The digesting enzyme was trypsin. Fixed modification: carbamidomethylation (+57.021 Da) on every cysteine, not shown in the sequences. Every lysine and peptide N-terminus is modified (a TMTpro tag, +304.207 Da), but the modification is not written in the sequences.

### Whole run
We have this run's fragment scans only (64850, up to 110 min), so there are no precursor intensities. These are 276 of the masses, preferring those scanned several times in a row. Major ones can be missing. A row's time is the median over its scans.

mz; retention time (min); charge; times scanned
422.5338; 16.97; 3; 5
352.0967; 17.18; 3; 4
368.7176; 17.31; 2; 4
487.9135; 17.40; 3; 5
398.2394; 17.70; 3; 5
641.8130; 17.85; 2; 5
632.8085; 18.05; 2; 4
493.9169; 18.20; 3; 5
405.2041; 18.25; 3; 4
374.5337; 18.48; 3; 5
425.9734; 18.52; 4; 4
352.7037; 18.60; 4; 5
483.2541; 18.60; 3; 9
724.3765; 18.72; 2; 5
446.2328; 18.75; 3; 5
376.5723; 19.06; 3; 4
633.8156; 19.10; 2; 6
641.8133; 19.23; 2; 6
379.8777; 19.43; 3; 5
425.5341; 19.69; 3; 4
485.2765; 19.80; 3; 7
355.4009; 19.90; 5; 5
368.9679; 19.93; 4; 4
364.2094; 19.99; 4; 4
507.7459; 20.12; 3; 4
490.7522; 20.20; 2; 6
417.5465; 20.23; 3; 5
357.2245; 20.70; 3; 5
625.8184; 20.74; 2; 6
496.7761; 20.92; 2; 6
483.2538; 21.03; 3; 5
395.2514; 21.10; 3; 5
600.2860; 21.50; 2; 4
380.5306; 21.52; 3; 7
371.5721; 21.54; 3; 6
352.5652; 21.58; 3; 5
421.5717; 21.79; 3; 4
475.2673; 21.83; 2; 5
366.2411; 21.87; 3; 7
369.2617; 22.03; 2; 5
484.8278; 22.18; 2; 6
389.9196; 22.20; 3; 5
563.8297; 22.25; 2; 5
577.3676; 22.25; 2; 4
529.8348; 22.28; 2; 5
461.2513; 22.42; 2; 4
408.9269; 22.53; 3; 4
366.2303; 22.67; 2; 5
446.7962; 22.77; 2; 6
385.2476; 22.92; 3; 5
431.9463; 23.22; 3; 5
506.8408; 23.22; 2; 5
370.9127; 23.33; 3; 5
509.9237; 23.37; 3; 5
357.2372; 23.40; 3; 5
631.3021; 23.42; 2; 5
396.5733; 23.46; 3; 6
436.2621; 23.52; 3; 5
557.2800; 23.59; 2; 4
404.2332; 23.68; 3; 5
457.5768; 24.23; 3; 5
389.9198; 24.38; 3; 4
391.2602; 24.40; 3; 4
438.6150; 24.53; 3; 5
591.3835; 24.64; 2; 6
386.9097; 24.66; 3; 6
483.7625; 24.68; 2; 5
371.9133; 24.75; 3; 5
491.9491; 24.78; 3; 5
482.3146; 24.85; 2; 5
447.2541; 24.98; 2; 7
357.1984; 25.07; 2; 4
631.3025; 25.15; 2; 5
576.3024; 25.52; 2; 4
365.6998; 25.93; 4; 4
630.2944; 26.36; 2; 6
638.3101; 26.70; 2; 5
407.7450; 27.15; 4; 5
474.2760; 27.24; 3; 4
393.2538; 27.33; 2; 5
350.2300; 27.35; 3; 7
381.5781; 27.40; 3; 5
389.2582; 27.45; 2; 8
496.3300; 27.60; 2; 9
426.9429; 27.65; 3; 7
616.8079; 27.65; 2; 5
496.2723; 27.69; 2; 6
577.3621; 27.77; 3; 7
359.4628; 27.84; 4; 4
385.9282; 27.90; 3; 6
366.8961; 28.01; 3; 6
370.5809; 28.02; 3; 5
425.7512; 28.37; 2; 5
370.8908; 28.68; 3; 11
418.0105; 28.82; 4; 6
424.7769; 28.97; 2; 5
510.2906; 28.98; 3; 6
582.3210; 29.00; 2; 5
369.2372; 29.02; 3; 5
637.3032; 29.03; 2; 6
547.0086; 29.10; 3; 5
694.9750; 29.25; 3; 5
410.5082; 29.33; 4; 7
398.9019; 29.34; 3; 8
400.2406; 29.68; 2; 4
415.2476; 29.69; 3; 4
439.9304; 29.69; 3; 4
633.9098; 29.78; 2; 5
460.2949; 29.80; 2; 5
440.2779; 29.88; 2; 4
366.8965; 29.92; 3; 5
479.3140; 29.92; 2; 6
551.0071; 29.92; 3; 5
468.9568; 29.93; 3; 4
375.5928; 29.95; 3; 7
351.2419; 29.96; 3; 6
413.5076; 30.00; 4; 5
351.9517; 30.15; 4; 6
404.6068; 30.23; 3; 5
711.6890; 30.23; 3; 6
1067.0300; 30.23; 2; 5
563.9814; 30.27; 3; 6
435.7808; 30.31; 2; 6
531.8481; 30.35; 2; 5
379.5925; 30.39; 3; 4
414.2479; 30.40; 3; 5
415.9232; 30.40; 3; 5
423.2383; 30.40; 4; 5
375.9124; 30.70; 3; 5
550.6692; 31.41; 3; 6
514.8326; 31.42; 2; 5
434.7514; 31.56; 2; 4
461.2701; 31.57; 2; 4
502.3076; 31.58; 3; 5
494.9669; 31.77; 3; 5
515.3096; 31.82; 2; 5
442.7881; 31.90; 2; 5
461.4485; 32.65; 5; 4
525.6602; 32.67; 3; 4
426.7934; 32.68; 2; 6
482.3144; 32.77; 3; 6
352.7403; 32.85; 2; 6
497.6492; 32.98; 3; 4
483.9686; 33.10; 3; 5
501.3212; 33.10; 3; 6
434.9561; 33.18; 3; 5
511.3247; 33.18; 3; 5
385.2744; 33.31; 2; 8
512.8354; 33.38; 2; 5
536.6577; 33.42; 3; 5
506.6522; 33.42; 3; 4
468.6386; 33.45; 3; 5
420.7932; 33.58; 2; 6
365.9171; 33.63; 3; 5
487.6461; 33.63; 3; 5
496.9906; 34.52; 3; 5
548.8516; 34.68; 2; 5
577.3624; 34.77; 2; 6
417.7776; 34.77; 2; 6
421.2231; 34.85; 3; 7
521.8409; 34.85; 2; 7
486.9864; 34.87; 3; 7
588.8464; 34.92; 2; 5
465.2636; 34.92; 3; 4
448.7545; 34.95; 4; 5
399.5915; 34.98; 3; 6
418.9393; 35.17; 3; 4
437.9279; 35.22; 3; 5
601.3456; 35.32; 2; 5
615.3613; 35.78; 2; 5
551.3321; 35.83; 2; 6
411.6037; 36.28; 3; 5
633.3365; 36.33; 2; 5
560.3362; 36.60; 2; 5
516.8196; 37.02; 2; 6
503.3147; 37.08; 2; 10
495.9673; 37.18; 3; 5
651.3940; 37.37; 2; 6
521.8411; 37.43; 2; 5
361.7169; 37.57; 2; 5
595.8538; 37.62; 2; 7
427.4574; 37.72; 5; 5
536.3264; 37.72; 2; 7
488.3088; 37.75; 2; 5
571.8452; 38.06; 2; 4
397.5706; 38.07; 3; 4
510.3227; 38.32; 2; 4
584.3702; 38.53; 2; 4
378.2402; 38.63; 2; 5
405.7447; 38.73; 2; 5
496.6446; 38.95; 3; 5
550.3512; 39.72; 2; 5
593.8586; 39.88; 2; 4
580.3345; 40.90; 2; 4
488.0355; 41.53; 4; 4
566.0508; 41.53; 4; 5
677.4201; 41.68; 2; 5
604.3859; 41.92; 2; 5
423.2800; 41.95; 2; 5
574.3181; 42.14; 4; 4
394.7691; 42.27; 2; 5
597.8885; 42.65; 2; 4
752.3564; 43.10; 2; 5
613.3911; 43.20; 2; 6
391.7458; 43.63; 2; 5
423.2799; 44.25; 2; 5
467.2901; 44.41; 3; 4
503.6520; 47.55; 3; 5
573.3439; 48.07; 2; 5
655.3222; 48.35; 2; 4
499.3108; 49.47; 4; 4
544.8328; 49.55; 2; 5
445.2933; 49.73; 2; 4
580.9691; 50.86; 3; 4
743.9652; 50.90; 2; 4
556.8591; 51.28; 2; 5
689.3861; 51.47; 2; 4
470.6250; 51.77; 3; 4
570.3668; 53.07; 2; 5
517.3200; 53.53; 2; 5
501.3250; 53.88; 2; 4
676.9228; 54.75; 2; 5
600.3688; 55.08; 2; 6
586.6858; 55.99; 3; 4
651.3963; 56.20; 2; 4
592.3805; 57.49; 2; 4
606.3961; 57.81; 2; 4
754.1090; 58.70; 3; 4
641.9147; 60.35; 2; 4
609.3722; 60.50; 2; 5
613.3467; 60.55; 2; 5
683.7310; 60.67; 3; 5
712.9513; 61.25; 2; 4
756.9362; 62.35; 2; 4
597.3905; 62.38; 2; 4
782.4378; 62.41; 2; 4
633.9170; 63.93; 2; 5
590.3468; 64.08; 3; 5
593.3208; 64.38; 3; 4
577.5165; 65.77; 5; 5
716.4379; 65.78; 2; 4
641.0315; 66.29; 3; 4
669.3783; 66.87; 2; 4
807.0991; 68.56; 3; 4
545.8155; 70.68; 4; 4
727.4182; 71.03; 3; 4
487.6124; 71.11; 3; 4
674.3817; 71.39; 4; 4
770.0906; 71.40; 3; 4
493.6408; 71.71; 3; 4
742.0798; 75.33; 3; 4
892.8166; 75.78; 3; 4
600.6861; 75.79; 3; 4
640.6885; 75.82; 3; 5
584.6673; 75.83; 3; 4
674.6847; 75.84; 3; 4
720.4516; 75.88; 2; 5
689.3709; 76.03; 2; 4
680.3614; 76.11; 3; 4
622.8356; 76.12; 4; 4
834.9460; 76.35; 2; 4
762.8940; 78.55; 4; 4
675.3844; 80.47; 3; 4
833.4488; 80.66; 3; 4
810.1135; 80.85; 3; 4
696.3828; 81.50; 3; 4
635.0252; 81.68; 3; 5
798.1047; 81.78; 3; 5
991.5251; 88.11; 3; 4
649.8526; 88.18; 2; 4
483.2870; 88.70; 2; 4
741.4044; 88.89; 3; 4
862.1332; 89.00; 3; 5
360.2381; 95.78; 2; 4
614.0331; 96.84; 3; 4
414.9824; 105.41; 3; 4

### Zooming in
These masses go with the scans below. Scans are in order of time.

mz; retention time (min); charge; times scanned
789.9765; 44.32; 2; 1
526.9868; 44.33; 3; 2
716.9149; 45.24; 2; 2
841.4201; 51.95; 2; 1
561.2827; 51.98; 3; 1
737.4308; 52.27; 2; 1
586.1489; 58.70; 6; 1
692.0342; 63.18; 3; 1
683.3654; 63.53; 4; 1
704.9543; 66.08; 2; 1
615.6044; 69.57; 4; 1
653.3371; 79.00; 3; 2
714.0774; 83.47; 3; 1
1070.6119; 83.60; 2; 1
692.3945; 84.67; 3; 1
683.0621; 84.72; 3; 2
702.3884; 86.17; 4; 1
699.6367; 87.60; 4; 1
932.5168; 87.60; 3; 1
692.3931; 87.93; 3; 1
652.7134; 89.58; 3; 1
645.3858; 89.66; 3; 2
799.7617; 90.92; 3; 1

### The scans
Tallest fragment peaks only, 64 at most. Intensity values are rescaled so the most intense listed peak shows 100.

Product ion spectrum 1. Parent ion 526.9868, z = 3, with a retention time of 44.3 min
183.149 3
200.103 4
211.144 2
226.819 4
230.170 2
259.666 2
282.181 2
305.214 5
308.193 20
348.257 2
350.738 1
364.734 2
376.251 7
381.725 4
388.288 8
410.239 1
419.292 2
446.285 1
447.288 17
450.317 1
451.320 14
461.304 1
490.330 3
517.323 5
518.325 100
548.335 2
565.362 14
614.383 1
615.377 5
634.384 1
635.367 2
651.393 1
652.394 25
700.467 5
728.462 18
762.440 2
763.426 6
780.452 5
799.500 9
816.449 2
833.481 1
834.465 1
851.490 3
Fragment assignments:
m/z 183.149: int PI-CO
m/z 200.103: int AQ
m/z 211.144: int PI
m/z 282.181: int API
m/z 305.214: cleaved tag
m/z 348.257: a1
m/z 376.251: b1
m/z 381.725: y4-H2O^2
m/z 410.239: int PIAQ
m/z 419.292: a2
m/z 447.288: b2
m/z 451.320: y1
m/z 490.330: a3
m/z 518.325: b3
m/z 548.335: y2-NH3
m/z 565.362: y2
m/z 615.377: b4
m/z 634.384: y3-H2O
m/z 635.367: y3-NH3
m/z 652.394: y3
m/z 700.467: a5
m/z 728.462: b5
m/z 762.440: y4-H2O
m/z 763.426: y4-NH3
m/z 780.452: y4
m/z 799.500: b6
m/z 833.481: y5-H2O
m/z 834.465: y5-NH3
m/z 851.490: y5
Likeliest peptide: AAAPIAQSNK
Confidence: 99%

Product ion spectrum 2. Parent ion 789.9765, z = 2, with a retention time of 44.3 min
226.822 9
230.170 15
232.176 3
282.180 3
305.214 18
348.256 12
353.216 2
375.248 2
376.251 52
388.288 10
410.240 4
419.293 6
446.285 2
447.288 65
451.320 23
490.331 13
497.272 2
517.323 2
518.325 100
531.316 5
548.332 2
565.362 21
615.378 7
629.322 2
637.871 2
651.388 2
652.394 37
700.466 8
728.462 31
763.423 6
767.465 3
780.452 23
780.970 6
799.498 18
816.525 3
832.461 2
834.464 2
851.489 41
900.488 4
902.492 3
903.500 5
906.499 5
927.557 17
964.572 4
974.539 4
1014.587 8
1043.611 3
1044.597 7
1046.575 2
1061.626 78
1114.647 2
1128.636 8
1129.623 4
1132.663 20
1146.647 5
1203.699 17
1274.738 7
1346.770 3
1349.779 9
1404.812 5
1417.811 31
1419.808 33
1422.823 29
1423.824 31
Same neutral mass as scan 1, at another charge and at about the same time. The peaks in common include scan 1's b4, b5, b6, y1, y2, y3, y4 and y5.
Fragment assignments:
m/z 282.180: int API
m/z 305.214: cleaved tag
m/z 348.256: a1
m/z 353.216: int AAPI
m/z 376.251: b1
m/z 410.240: int PIAQ
m/z 419.293: a2
m/z 447.288: b2
m/z 451.320: y1
m/z 490.331: a3
m/z 497.272: int PIAQS
m/z 518.325: b3
m/z 531.316: y7^2
m/z 548.332: y2-NH3
m/z 565.362: y2
m/z 615.378: b4
m/z 652.394: y3
m/z 700.466: a5
m/z 728.462: b5
m/z 763.423: y4-NH3
m/z 780.452: y4
m/z 780.970: prec-H2O^2
m/z 799.498: b6
m/z 834.464: y5-NH3
m/z 851.489: y5
m/z 927.557: b7
m/z 964.572: y6
m/z 1014.587: b8
m/z 1043.611: y7-H2O
m/z 1044.597: y7-NH3
m/z 1061.626: y7
m/z 1114.647: y8-H2O
m/z 1128.636: b9
m/z 1132.663: y8
m/z 1203.699: y9
Likeliest peptide: AAAPIAQSNK
Confidence: 99%

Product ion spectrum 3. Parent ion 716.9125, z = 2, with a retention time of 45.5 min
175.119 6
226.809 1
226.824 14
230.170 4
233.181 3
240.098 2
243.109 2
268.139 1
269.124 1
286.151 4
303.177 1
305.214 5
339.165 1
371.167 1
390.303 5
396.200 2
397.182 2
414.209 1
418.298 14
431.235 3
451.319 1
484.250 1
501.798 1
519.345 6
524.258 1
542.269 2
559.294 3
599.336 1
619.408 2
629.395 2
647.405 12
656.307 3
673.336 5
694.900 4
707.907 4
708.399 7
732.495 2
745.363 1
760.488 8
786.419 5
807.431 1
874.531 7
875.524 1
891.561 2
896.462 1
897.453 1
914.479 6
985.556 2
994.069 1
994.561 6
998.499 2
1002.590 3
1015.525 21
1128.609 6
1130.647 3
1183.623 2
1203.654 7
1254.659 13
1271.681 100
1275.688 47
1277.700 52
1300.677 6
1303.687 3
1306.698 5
Fragment assignments:
m/z 175.119: y1
m/z 286.151: y2-NH3
m/z 303.177: y2
m/z 305.214: cleaved tag
m/z 371.167: int NQQ
m/z 390.303: a1
m/z 414.209: y3-NH3
m/z 418.298: b1
m/z 431.235: y3
m/z 484.250: int QLNQ
m/z 519.345: b2
m/z 542.269: y4-NH3
m/z 559.294: y4
m/z 619.408: a3
m/z 629.395: b3-H2O
m/z 647.405: b3
m/z 656.307: y5-NH3
m/z 673.336: y5
m/z 707.907: prec-H2O^2
m/z 708.399: prec-NH3^2
m/z 732.495: a4
m/z 760.488: b4
m/z 786.419: y6
m/z 874.531: b5
m/z 897.453: y7-NH3
m/z 914.479: y7
m/z 985.556: b6-NH3
m/z 998.499: y8-NH3
m/z 1002.590: b6
m/z 1015.525: y8
m/z 1130.647: b7
Likeliest peptide: LTQLNQQQR
Confidence: 99%

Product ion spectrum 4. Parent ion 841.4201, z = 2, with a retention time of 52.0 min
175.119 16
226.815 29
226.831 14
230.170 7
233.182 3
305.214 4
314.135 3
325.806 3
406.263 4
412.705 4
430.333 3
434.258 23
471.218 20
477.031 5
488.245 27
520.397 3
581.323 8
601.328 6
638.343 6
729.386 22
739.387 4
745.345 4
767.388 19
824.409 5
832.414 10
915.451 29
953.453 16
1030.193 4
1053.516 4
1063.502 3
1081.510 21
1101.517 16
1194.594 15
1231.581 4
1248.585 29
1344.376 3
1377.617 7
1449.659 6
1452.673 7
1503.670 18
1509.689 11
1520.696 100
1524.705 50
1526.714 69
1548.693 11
Fragment assignments:
m/z 175.119: y1
m/z 305.214: cleaved tag
m/z 314.135: int PSE
m/z 406.263: a1
m/z 434.258: b1
m/z 471.218: y4-NH3
m/z 488.245: y4
m/z 581.323: b2
m/z 601.328: y5
m/z 638.343: b3
m/z 729.386: y6
m/z 767.388: b4
m/z 824.409: b5
m/z 832.414: prec-H2O^2
m/z 915.451: y8
m/z 953.453: b6
m/z 1053.516: a7
m/z 1063.502: b7-H2O
m/z 1081.510: b7
m/z 1101.517: y10
m/z 1194.594: b8
m/z 1248.585: y11
Likeliest peptide: EFGEGEQLPSER
Confidence: 99%

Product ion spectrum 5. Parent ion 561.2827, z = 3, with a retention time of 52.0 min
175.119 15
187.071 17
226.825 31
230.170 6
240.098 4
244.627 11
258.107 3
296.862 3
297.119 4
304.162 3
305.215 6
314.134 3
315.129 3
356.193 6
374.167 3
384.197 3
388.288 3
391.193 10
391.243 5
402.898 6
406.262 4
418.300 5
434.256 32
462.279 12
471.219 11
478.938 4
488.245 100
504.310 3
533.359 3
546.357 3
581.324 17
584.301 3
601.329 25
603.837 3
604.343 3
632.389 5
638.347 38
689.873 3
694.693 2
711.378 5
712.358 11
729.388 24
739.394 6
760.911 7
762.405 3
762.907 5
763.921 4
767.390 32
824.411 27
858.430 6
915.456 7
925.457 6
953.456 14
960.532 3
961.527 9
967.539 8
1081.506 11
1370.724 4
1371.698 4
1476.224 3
Same neutral mass as scan 4, at another charge and at about the same time. Recurring here: that scan's b5, b6, b7, y1, y4, y5, y6 and y8.
Fragment assignments:
m/z 175.119: y1
m/z 187.071: int GE
m/z 240.098: int EQ-H2O
m/z 244.627: y4^2
m/z 258.107: int EQ
m/z 297.119: int GEQ-H2O
m/z 304.162: y2
m/z 305.215: cleaved tag
m/z 314.134: int PSE
m/z 315.129: int GEQ
m/z 356.193: y6-H2O^2
m/z 374.167: y3-NH3
m/z 391.193: y3
m/z 406.262: a1
m/z 434.256: b1
m/z 471.219: y4-NH3
m/z 488.245: y4
m/z 581.324: b2
m/z 584.301: y5-NH3
m/z 601.329: y5
m/z 638.347: b3
m/z 711.378: y6-H2O
m/z 712.358: y6-NH3
m/z 729.388: y6
m/z 739.394: a4
m/z 767.390: b4
m/z 824.411: b5
m/z 858.430: y7
m/z 915.456: y8
m/z 925.457: a6
m/z 953.456: b6
m/z 1081.506: b7
Likeliest peptide: EFGEGEQLPSER
Confidence: 99%

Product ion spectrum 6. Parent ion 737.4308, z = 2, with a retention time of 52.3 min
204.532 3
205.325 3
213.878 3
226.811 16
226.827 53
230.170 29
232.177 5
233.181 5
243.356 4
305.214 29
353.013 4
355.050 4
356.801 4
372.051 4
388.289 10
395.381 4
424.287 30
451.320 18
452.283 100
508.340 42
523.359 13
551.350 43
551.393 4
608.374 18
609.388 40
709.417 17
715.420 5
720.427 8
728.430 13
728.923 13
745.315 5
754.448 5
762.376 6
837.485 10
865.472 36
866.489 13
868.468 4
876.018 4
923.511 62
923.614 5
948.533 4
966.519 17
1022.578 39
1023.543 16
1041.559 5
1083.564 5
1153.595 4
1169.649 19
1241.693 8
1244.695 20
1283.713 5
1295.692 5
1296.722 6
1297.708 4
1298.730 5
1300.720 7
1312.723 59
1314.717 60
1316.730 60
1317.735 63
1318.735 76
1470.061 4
Fragment assignments:
m/z 305.214: cleaved tag
m/z 424.287: a1
m/z 451.320: y1
m/z 452.283: b1
m/z 508.340: y2
m/z 523.359: a2
m/z 551.350: b2
m/z 608.374: b3
m/z 609.388: y3
m/z 720.427: y4-NH3
m/z 728.430: prec-H2O^2
m/z 728.923: prec-NH3^2
m/z 865.472: b5
m/z 866.489: y5
m/z 923.511: y6
m/z 966.519: b6
m/z 1022.578: y7
m/z 1023.543: b7
Likeliest peptide: FVGEQTGK
Confidence: 99%

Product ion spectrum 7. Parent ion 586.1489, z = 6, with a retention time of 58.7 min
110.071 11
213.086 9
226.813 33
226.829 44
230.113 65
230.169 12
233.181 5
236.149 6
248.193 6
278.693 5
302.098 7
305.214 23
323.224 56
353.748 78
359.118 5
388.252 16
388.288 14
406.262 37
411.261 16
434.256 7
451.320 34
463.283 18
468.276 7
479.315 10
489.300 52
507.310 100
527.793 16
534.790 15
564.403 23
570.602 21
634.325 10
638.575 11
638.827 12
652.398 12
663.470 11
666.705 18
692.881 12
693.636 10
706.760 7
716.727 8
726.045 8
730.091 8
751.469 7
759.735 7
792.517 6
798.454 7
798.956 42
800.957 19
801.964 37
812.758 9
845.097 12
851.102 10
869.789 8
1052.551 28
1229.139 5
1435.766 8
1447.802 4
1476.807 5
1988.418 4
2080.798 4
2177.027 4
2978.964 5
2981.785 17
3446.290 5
Fragment assignments: none
Likeliest peptide: no peptide assigned

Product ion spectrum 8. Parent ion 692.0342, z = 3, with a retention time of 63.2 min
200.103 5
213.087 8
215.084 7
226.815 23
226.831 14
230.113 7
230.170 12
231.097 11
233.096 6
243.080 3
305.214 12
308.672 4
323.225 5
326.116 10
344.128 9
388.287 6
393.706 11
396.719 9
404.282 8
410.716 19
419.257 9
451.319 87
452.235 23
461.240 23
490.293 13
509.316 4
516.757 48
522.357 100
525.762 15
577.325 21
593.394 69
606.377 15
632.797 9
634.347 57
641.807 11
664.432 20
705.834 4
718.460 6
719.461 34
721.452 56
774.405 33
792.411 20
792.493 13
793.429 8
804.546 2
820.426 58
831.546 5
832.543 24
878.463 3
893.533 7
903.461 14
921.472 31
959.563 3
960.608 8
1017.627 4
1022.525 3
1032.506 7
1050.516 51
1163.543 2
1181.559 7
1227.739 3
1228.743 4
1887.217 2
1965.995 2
Fragment assignments:
m/z 200.103: int AGA
m/z 213.087: int TE-H2O
m/z 215.084: int MT-H2O
m/z 230.113: int TAG
m/z 231.097: int TE
m/z 233.096: int MT
m/z 305.214: cleaved tag
m/z 419.257: b1
m/z 451.319: y1
m/z 490.293: b2
m/z 522.357: y2
m/z 577.325: b3
m/z 593.394: y3
m/z 634.347: b4
m/z 664.432: y4
m/z 721.452: y5
m/z 792.493: y6
m/z 820.426: b5
m/z 893.533: y7
m/z 903.461: b6-H2O
m/z 921.472: b6
m/z 1022.525: a7
m/z 1032.506: b7-H2O
m/z 1050.516: b7
m/z 1163.543: b8-H2O
m/z 1181.559: b8
Likeliest peptide: NASGWTEMTAGAAAK
Confidence: 99%

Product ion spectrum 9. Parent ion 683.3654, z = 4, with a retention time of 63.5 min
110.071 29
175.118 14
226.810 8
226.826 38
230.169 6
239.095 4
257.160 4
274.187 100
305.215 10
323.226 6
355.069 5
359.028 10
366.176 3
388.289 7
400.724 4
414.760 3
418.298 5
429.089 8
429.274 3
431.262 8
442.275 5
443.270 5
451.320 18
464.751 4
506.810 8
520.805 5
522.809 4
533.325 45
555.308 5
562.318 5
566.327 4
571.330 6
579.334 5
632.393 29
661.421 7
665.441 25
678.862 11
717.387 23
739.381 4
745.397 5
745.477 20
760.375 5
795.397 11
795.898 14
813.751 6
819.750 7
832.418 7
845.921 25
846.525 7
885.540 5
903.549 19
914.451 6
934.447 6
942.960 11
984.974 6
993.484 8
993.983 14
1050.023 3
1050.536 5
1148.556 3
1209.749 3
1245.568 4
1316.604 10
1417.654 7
Fragment assignments:
m/z 110.071: immonium H
m/z 175.118: y1
m/z 257.160: y2-NH3
m/z 274.187: y2
m/z 305.215: cleaved tag
m/z 418.298: b1
m/z 520.805: b7^2
m/z 533.325: b2
m/z 562.318: b13^3
m/z 571.330: b8^2
m/z 632.393: b3
m/z 678.862: prec-H2O^4
m/z 717.387: y7
m/z 745.477: b4
m/z 795.397: y15^2
m/z 795.898: y15^2 13C
m/z 819.750: b21^3
m/z 832.418: y8
m/z 845.921: y16^2
m/z 846.525: b5
m/z 885.540: b6-H2O
m/z 903.549: b6
m/z 914.451: y17^2
m/z 934.447: y18-NH3^2
m/z 942.960: y18^2
m/z 984.974: y19-NH3^2
m/z 993.484: y19^2
m/z 993.983: y19^2 13C
m/z 1050.023: y20^2
m/z 1148.556: y22-NH3^2
Likeliest peptide: LDVLTGHTATNTRVDDGGTLDVR
Confidence: 99%

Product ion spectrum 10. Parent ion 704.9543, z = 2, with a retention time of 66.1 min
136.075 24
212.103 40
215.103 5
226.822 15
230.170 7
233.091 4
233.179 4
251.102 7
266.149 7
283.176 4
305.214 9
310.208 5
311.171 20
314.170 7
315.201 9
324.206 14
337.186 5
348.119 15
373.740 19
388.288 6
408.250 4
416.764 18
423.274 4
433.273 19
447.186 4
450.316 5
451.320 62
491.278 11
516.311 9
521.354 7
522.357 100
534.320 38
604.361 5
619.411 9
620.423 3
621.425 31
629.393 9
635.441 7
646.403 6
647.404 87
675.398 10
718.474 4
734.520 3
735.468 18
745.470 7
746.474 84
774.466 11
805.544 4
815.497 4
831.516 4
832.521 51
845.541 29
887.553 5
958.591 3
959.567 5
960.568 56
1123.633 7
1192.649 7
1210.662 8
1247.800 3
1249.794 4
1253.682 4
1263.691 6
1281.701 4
Fragment assignments:
m/z 305.214: cleaved tag
m/z 451.320: y1
m/z 491.278: b2
m/z 522.357: y2
m/z 604.361: b3
m/z 635.441: y3
m/z 675.398: b4
m/z 774.466: b5
m/z 805.544: y5
m/z 887.553: b6
m/z 958.591: b7
Likeliest peptide: ADIAVIAK
Confidence: 99%
Probable second peptide in the scan: QTIVVDYSAPNVAK [z=3] - b2 534.320, y3 621.425, b3 647.404, y4 735.468, b4 746.474, y5 832.521, b5 845.541, b6 960.568, b7 1123.633, b8 1210.662, b9 1281.701

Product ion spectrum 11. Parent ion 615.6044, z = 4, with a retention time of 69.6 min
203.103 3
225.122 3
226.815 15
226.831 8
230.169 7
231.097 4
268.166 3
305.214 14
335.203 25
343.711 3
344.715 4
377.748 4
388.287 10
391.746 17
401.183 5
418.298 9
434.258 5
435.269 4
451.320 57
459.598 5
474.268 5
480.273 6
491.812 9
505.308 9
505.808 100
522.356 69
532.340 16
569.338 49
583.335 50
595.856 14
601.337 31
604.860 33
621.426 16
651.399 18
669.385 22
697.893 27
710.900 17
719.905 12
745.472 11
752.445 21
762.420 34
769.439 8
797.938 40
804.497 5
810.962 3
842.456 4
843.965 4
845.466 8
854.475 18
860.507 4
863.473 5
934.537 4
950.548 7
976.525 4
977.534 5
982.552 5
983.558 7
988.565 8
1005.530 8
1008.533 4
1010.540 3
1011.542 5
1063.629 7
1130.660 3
Fragment assignments:
m/z 203.103: int TE-CO
m/z 231.097: int TE
m/z 305.214: cleaved tag
m/z 451.320: y1
m/z 505.808: b4^2
m/z 522.356: y2
m/z 595.856: b6-H2O^2
m/z 604.860: b6^2
m/z 651.399: y3
m/z 697.893: b7^2
m/z 752.445: y4
m/z 762.420: b8^2
m/z 797.938: b9^2
m/z 854.475: b10^2
Likeliest peptide: DTGKPTWEALTEAK
Confidence: 99%

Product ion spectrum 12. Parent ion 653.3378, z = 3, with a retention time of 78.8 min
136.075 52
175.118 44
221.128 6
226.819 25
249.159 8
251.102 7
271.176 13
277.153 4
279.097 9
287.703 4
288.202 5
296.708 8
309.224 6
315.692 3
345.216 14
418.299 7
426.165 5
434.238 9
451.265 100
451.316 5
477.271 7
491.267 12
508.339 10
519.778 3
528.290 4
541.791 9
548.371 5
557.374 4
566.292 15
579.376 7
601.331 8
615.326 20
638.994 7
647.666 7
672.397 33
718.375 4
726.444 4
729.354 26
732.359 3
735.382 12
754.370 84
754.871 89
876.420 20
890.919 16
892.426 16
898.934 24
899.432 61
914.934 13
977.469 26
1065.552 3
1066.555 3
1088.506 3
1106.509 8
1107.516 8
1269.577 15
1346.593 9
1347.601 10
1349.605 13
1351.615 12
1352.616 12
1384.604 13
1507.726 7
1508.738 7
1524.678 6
Fragment assignments:
m/z 136.075: immonium Y
m/z 175.118: y1
m/z 249.159: int YL-CO
m/z 251.102: int DY-CO
m/z 271.176: y2-NH3
m/z 277.153: int YL
m/z 279.097: int DY
m/z 287.703: b2^2
m/z 288.202: y2
m/z 345.216: b3^2
m/z 418.299: b1
m/z 426.165: int FYD
m/z 434.238: y3-NH3
m/z 451.265: y3
m/z 491.267: b5^2
m/z 541.791: b6^2
m/z 557.374: b2-NH3
m/z 566.292: y4
m/z 615.326: b7^2
m/z 672.397: b3-NH3
m/z 729.354: y5
m/z 754.370: b9^2
m/z 754.871: b9^2 13C
m/z 876.420: y6
m/z 977.469: y7
m/z 1065.552: b6-NH3
m/z 1066.555: b6-NH3 13C
m/z 1088.506: y8-H2O
m/z 1106.509: y8
m/z 1107.516: y8 13C
m/z 1269.577: y9
m/z 1384.604: y10
m/z 1507.726: b9
m/z 1508.738: b9 13C
Likeliest peptide: LRDYETFYDYLR
Confidence: 99%

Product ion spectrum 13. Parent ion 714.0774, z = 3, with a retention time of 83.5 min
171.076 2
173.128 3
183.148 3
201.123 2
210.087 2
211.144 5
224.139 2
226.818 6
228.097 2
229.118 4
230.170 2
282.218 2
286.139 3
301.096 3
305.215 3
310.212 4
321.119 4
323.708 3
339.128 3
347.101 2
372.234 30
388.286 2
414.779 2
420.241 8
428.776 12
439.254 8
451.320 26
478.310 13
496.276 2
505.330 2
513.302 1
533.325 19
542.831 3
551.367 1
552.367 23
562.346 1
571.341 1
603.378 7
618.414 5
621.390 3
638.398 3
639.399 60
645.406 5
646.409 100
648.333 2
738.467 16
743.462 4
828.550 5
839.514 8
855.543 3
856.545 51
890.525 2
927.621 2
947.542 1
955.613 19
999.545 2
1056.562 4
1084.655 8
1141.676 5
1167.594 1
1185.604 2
Fragment assignments:
m/z 173.128: int TV-CO
m/z 183.148: int LP-CO
m/z 201.123: int TV
m/z 211.144: int LP
m/z 229.118: int VE
m/z 286.139: int VEG
m/z 305.215: cleaved tag
m/z 310.212: int PLV
m/z 347.101: int EGC
m/z 420.241: b1
m/z 439.254: int PLVE
m/z 451.320: y1
m/z 496.276: int PLVEG
m/z 505.330: a2
m/z 533.325: b2
m/z 552.367: y2
m/z 618.414: a3
m/z 621.390: y3-H2O
m/z 639.399: y3
m/z 646.409: b3
m/z 738.467: y4
m/z 743.462: b4
m/z 828.550: a5
m/z 839.514: y5
m/z 856.545: b5
m/z 927.621: a6
m/z 955.613: b6
m/z 999.545: y6
m/z 1056.562: y7
m/z 1084.655: b7
m/z 1141.676: b8
m/z 1167.594: y8-H2O
m/z 1185.604: y8
Likeliest peptide: DLLPLVEGCTVSTK
Confidence: 99%

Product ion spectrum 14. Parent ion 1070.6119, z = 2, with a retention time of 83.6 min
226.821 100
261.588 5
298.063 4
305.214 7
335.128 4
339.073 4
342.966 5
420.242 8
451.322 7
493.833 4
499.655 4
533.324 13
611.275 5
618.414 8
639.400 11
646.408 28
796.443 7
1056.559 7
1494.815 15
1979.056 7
Same neutral mass as scan 13, in a different charge state and at about the same time. The peaks in common include that scan's b1, b2, b3, y1, y3 and y7.
Fragment assignments:
m/z 305.214: cleaved tag
m/z 420.242: b1
m/z 451.322: y1
m/z 533.324: b2
m/z 618.414: a3
m/z 639.400: y3
m/z 646.408: b3
m/z 1056.559: y7
m/z 1494.815: y11
Likeliest peptide: DLLPLVEGCTVSTK
Confidence: 90%

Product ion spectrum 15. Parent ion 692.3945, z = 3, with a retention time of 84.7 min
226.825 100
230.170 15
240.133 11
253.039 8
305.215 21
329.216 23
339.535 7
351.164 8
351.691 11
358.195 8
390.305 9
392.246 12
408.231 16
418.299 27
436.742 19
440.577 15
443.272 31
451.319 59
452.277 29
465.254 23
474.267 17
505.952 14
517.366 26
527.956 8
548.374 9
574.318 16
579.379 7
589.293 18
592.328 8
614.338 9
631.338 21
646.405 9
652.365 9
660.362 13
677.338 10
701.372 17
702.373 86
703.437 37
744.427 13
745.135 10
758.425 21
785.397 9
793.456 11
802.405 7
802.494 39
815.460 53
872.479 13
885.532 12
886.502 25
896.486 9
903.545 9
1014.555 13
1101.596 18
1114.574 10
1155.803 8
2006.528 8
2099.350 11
Fragment assignments:
m/z 305.215: cleaved tag
m/z 351.691: y6^2
m/z 390.305: a1
m/z 408.231: y7^2
m/z 418.299: b1
m/z 474.267: y4
m/z 517.366: b2
m/z 589.293: y5
m/z 646.405: b3
m/z 702.373: y6
m/z 703.437: b4
m/z 802.494: b5
m/z 815.460: y7
m/z 885.532: b6-H2O
m/z 886.502: y8
m/z 903.545: b6
m/z 1014.555: y9
m/z 1101.596: y10
Likeliest peptide: IVT(+27.99)GVTASQALLDEAVR
Confidence: 90%

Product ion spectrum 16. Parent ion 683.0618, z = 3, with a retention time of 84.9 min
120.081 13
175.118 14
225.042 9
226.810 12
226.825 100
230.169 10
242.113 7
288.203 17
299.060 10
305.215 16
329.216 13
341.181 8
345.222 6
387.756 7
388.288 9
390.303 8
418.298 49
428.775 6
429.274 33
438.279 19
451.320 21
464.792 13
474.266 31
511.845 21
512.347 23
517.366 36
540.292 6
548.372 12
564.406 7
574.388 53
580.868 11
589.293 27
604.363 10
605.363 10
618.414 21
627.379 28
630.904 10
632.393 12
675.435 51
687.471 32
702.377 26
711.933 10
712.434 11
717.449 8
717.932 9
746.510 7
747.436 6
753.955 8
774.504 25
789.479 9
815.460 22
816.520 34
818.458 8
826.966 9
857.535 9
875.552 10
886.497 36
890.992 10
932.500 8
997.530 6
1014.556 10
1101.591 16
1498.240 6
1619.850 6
Relative to scan 15, this peptide measures about 28.00 Da lighter. The peaks in common include scan 15's b2, y4, y5, y6, y7, y8, y9 and y10. Shifted by that mass: that scan's b3 to 618.414, b4 to 675.435, b5 to 774.504, b6 to 875.552.
Fragment assignments:
m/z 175.118: y1
m/z 305.215: cleaved tag
m/z 345.222: y3
m/z 390.303: a1
m/z 418.298: b1
m/z 474.266: y4
m/z 517.366: b2
m/z 589.293: y5
m/z 618.414: b3
m/z 675.435: b4
m/z 702.377: y6
m/z 746.510: a5
m/z 774.504: b5
m/z 815.460: y7
m/z 857.535: b6-H2O
m/z 875.552: b6
m/z 886.497: y8
m/z 997.530: y9-NH3
m/z 1014.556: y9
m/z 1101.591: y10
Likeliest peptide: IVTGVTASQALLDEAVR
Confidence: 99%

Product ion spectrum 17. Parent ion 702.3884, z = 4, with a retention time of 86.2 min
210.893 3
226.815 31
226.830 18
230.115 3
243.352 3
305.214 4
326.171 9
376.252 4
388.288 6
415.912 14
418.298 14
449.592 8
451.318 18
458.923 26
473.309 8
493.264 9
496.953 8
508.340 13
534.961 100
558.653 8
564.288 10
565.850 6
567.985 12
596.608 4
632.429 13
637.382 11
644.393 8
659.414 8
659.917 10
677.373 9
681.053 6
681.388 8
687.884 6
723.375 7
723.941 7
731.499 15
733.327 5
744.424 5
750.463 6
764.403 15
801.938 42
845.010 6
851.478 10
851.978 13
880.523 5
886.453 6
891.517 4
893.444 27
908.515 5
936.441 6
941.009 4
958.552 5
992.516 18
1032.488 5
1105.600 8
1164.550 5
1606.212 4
Fragment assignments:
m/z 305.214: cleaved tag
m/z 376.252: b1
m/z 415.912: b6^3
m/z 458.923: b7^3
m/z 473.309: b3^2
m/z 534.961: b9^3
m/z 564.288: y4
m/z 565.850: b5^2
m/z 567.985: b10^3
m/z 677.373: y5
m/z 687.884: b7^2
m/z 744.424: b8^2
m/z 764.403: y6
m/z 801.938: b9^2
m/z 851.478: b10^2
m/z 851.978: b10^2 13C
m/z 893.444: y7
m/z 992.516: y8
m/z 1105.600: y9
Likeliest peptide: AHKGQDELDVLVESINQFR
Confidence: 99%

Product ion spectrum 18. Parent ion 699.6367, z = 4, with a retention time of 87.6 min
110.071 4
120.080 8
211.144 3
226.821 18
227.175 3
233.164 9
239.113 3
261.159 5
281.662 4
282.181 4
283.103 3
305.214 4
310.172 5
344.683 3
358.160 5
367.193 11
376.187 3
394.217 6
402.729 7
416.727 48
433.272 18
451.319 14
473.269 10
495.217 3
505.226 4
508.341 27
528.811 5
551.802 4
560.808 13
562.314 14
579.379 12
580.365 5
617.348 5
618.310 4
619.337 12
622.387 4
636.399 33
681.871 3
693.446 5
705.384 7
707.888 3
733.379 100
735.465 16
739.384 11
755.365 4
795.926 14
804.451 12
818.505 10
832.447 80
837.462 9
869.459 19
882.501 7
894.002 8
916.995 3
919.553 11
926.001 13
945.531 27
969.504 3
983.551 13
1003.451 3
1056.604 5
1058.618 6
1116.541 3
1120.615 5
Fragment assignments:
m/z 110.071: immonium H
m/z 120.080: immonium F
m/z 227.175: int IL
m/z 233.164: int LF-CO
m/z 239.113: int HT
m/z 261.159: int LF
m/z 305.214: cleaved tag
m/z 358.160: int IDE
m/z 376.187: int FID
m/z 433.272: b1
m/z 451.319: y1
m/z 495.217: int DELH
m/z 505.226: int FIDE
m/z 508.341: y2
m/z 528.811: y8-CH4SO^2
m/z 551.802: y8-H2O^2
m/z 560.808: y8^2
m/z 562.314: b2
m/z 579.379: y3
m/z 617.348: y9^2
m/z 619.337: b3
m/z 636.399: y4
m/z 681.871: y10^2
m/z 705.384: a4
m/z 733.379: b4
m/z 735.465: y5
m/z 739.384: y11^2
m/z 795.926: y12^2
m/z 804.451: a5
m/z 818.505: y6-CH4SO
m/z 832.447: b5
m/z 837.462: y13-CH4SO^2
m/z 869.459: y13^2
m/z 882.501: y6
m/z 894.002: y14-CH4SO^2
m/z 916.995: y14-H2O^2
m/z 919.553: y7-CH4SO
m/z 926.001: y14^2
m/z 945.531: b6
m/z 983.551: y7
m/z 1056.604: y8-CH4SO
m/z 1058.618: b7
m/z 1120.615: y8
Likeliest peptide: QEGNVILFIDELHTM(+15.99)VGAGK
Confidence: 99%

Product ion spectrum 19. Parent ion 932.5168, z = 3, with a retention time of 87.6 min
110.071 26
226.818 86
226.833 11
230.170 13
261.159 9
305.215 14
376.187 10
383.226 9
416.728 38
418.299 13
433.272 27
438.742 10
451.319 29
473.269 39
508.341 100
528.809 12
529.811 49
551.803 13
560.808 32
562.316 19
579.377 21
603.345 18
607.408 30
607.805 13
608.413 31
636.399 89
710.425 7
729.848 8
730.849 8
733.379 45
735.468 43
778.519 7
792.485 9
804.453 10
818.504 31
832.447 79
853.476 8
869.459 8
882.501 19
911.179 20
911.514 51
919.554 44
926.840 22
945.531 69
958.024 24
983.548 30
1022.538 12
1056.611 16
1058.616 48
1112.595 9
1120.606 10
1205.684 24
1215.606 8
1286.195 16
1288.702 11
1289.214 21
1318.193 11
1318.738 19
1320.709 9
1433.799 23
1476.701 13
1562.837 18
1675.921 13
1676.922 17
The same neutral mass as scan 18, at another charge and at about the same time. Recurring here: that scan's y3, y4, y5, y6, y7, y8, y8^2 and y13^2.
Fragment assignments:
m/z 110.071: immonium H
m/z 261.159: int LF
m/z 305.215: cleaved tag
m/z 376.187: int FID
m/z 433.272: b1
m/z 451.319: y1
m/z 508.341: y2
m/z 528.809: y8-CH4SO^2
m/z 551.803: y8-H2O^2
m/z 560.808: y8^2
m/z 562.316: b2
m/z 579.377: y3
m/z 636.399: y4
m/z 733.379: b4
m/z 735.468: y5
m/z 804.453: a5
m/z 818.504: y6-CH4SO
m/z 832.447: b5
m/z 869.459: y13^2
m/z 882.501: y6
m/z 911.179: prec-CH4SO^3
m/z 911.514: prec-CH4SO^3 13C
m/z 919.554: y7-CH4SO
m/z 926.840: prec-NH3^3
m/z 945.531: b6
m/z 983.548: y7
m/z 1056.611: y8-CH4SO
m/z 1058.616: b7
m/z 1120.606: y8
m/z 1205.684: b8
m/z 1433.799: b10
m/z 1562.837: b11
m/z 1675.921: b12
m/z 1676.922: b12 13C
Likeliest peptide: QEGNVILFIDELHTM(+15.99)VGAGK
Confidence: 99%

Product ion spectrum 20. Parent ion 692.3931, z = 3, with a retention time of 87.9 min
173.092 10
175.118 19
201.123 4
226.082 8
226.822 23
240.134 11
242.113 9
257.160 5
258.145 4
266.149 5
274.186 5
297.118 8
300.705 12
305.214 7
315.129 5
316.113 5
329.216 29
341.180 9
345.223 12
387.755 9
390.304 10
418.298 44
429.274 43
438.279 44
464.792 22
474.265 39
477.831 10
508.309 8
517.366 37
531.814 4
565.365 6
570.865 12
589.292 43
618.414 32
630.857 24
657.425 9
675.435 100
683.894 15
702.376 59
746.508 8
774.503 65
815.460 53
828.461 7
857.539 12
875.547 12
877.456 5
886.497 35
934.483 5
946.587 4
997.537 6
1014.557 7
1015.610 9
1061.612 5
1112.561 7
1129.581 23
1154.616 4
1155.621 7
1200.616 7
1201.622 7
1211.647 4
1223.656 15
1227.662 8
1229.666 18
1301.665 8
The same precursor as scan 15, but 3 min later. A modification may sit on another residue here, which would move the fragments between the two sites. Shared peaks include scan 15's b1, b2, y4, y5, y6, y7, y8 and y9.
Fragment assignments:
m/z 173.092: int TA
m/z 175.118: y1
m/z 201.123: int VT
m/z 240.134: int VTG-H2O
m/z 257.160: y2-NH3
m/z 258.145: int VTG
m/z 274.186: y2
m/z 297.118: int AS(+27.99)Q-H2O
m/z 305.214: cleaved tag
m/z 315.129: int AS(+27.99)Q
m/z 316.113: int DEA
m/z 345.223: y3
m/z 390.304: a1
m/z 418.298: b1
m/z 474.265: y4
m/z 517.366: b2
m/z 589.292: y5
m/z 618.414: b3
m/z 657.425: b4-H2O
m/z 675.435: b4
m/z 702.376: y6
m/z 746.508: a5
m/z 774.503: b5
m/z 815.460: y7
m/z 857.539: b6-H2O
m/z 875.547: b6
m/z 886.497: y8
m/z 946.587: b7
m/z 997.537: y9-NH3
m/z 1014.557: y9
m/z 1061.612: b8
m/z 1112.561: y10-NH3
m/z 1129.581: y10
m/z 1200.616: y11
m/z 1201.622: y11 13C
m/z 1301.665: y12
Likeliest peptide: IVTGVTAS(+27.99)QALLDEAVR
Confidence: 90%

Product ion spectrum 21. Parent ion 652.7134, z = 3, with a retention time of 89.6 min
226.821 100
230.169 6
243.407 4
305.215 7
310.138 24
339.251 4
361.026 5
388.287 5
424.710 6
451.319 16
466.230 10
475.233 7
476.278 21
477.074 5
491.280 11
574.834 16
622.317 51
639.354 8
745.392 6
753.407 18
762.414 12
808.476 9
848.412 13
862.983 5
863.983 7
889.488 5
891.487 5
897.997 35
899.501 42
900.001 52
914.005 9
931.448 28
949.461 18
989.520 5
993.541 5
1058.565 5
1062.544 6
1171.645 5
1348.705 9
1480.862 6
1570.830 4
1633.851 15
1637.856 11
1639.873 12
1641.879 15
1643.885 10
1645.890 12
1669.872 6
Fragment assignments:
m/z 305.215: cleaved tag
m/z 451.319: y1
m/z 476.278: b2
m/z 808.476: y4
m/z 1058.565: y6
m/z 1171.645: y7
m/z 1480.862: y10
Likeliest peptide: GNPLVLLDEIDK, carrying a sodium ion in place of a proton (+21.982 Da) at an undetermined site
Confidence: 40%

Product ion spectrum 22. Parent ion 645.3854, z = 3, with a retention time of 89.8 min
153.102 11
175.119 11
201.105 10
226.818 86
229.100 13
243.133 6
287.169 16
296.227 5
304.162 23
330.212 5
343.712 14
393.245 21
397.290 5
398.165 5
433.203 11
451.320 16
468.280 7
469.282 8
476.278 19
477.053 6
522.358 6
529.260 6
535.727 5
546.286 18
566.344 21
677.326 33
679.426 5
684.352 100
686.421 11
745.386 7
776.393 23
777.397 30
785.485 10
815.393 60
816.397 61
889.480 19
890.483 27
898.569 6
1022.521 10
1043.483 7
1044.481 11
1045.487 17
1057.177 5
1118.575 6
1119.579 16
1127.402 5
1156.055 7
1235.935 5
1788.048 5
Fragment assignments:
m/z 451.320: y1
m/z 476.278: b2
m/z 566.344: y2
m/z 679.426: y3
m/z 686.421: b4
m/z 785.485: b5
m/z 898.569: b6
Likeliest peptide: GNPLVLLDEIDK
Confidence: 90%
Probable second peptide in the scan: YTDMPMLVMLEER [z=3] - y1 175.119, y2 304.162, y3 433.203, y4 546.286, y5 677.326, b3 684.352, y6 776.393, b4 815.393, y7 889.480, b6 1043.483

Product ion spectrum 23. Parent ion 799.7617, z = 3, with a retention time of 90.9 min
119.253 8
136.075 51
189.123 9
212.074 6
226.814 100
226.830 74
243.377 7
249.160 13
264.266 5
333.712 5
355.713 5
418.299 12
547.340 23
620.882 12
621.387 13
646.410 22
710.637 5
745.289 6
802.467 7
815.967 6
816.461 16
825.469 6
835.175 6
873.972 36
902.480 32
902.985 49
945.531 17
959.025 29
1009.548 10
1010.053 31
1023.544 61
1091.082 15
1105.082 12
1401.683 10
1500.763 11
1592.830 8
Fragment assignments:
m/z 136.075: immonium Y
m/z 189.123: y2
m/z 418.299: b1
m/z 547.340: b2
m/z 620.882: b8^2
m/z 621.387: b8^2 13C
m/z 646.410: b3
m/z 816.461: b11^2
m/z 873.972: b12^2
m/z 902.480: b13^2
m/z 902.985: b13^2 13C
m/z 959.025: b14^2
m/z 1023.544: b15^2
m/z 1105.082: b16^2
Likeliest peptide: IEVPEVLRPYMN(+0.98)GLEYIG
Confidence: 98%

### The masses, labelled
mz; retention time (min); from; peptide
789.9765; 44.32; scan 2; AAAPIAQSNK
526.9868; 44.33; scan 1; AAAPIAQSNK
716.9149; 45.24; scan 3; LTQLNQQQR
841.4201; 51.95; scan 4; EFGEGEQLPSER
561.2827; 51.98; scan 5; EFGEGEQLPSER
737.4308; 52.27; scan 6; FVGEQTGK
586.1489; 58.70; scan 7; unknown
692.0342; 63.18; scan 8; NASGWTEMTAGAAAK
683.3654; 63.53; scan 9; LDVLTGHTATNTRVDDGGTLDVR
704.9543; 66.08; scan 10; ADIAVIAK
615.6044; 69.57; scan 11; DTGKPTWEALTEAK
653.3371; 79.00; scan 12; LRDYETFYDYLR
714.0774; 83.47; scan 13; DLLPLVEGCTVSTK
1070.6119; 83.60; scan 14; DLLPLVEGCTVSTK
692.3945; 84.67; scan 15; IVT(+27.99)GVTASQALLDEAVR
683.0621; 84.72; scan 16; IVTGVTASQALLDEAVR
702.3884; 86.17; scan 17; AHKGQDELDVLVESINQFR
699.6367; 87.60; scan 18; QEGNVILFIDELHTM(+15.99)VGAGK
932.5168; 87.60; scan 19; QEGNVILFIDELHTM(+15.99)VGAGK
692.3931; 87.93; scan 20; IVTGVTAS(+27.99)QALLDEAVR
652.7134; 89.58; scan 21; GNPLVLLDEIDK, carrying a sodium ion in place of a proton (+21.982 Da) at an undetermined site (only a guess)
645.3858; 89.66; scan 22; GNPLVLLDEIDK
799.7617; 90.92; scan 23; IEVPEVLRPYMN(+0.98)GLEYIG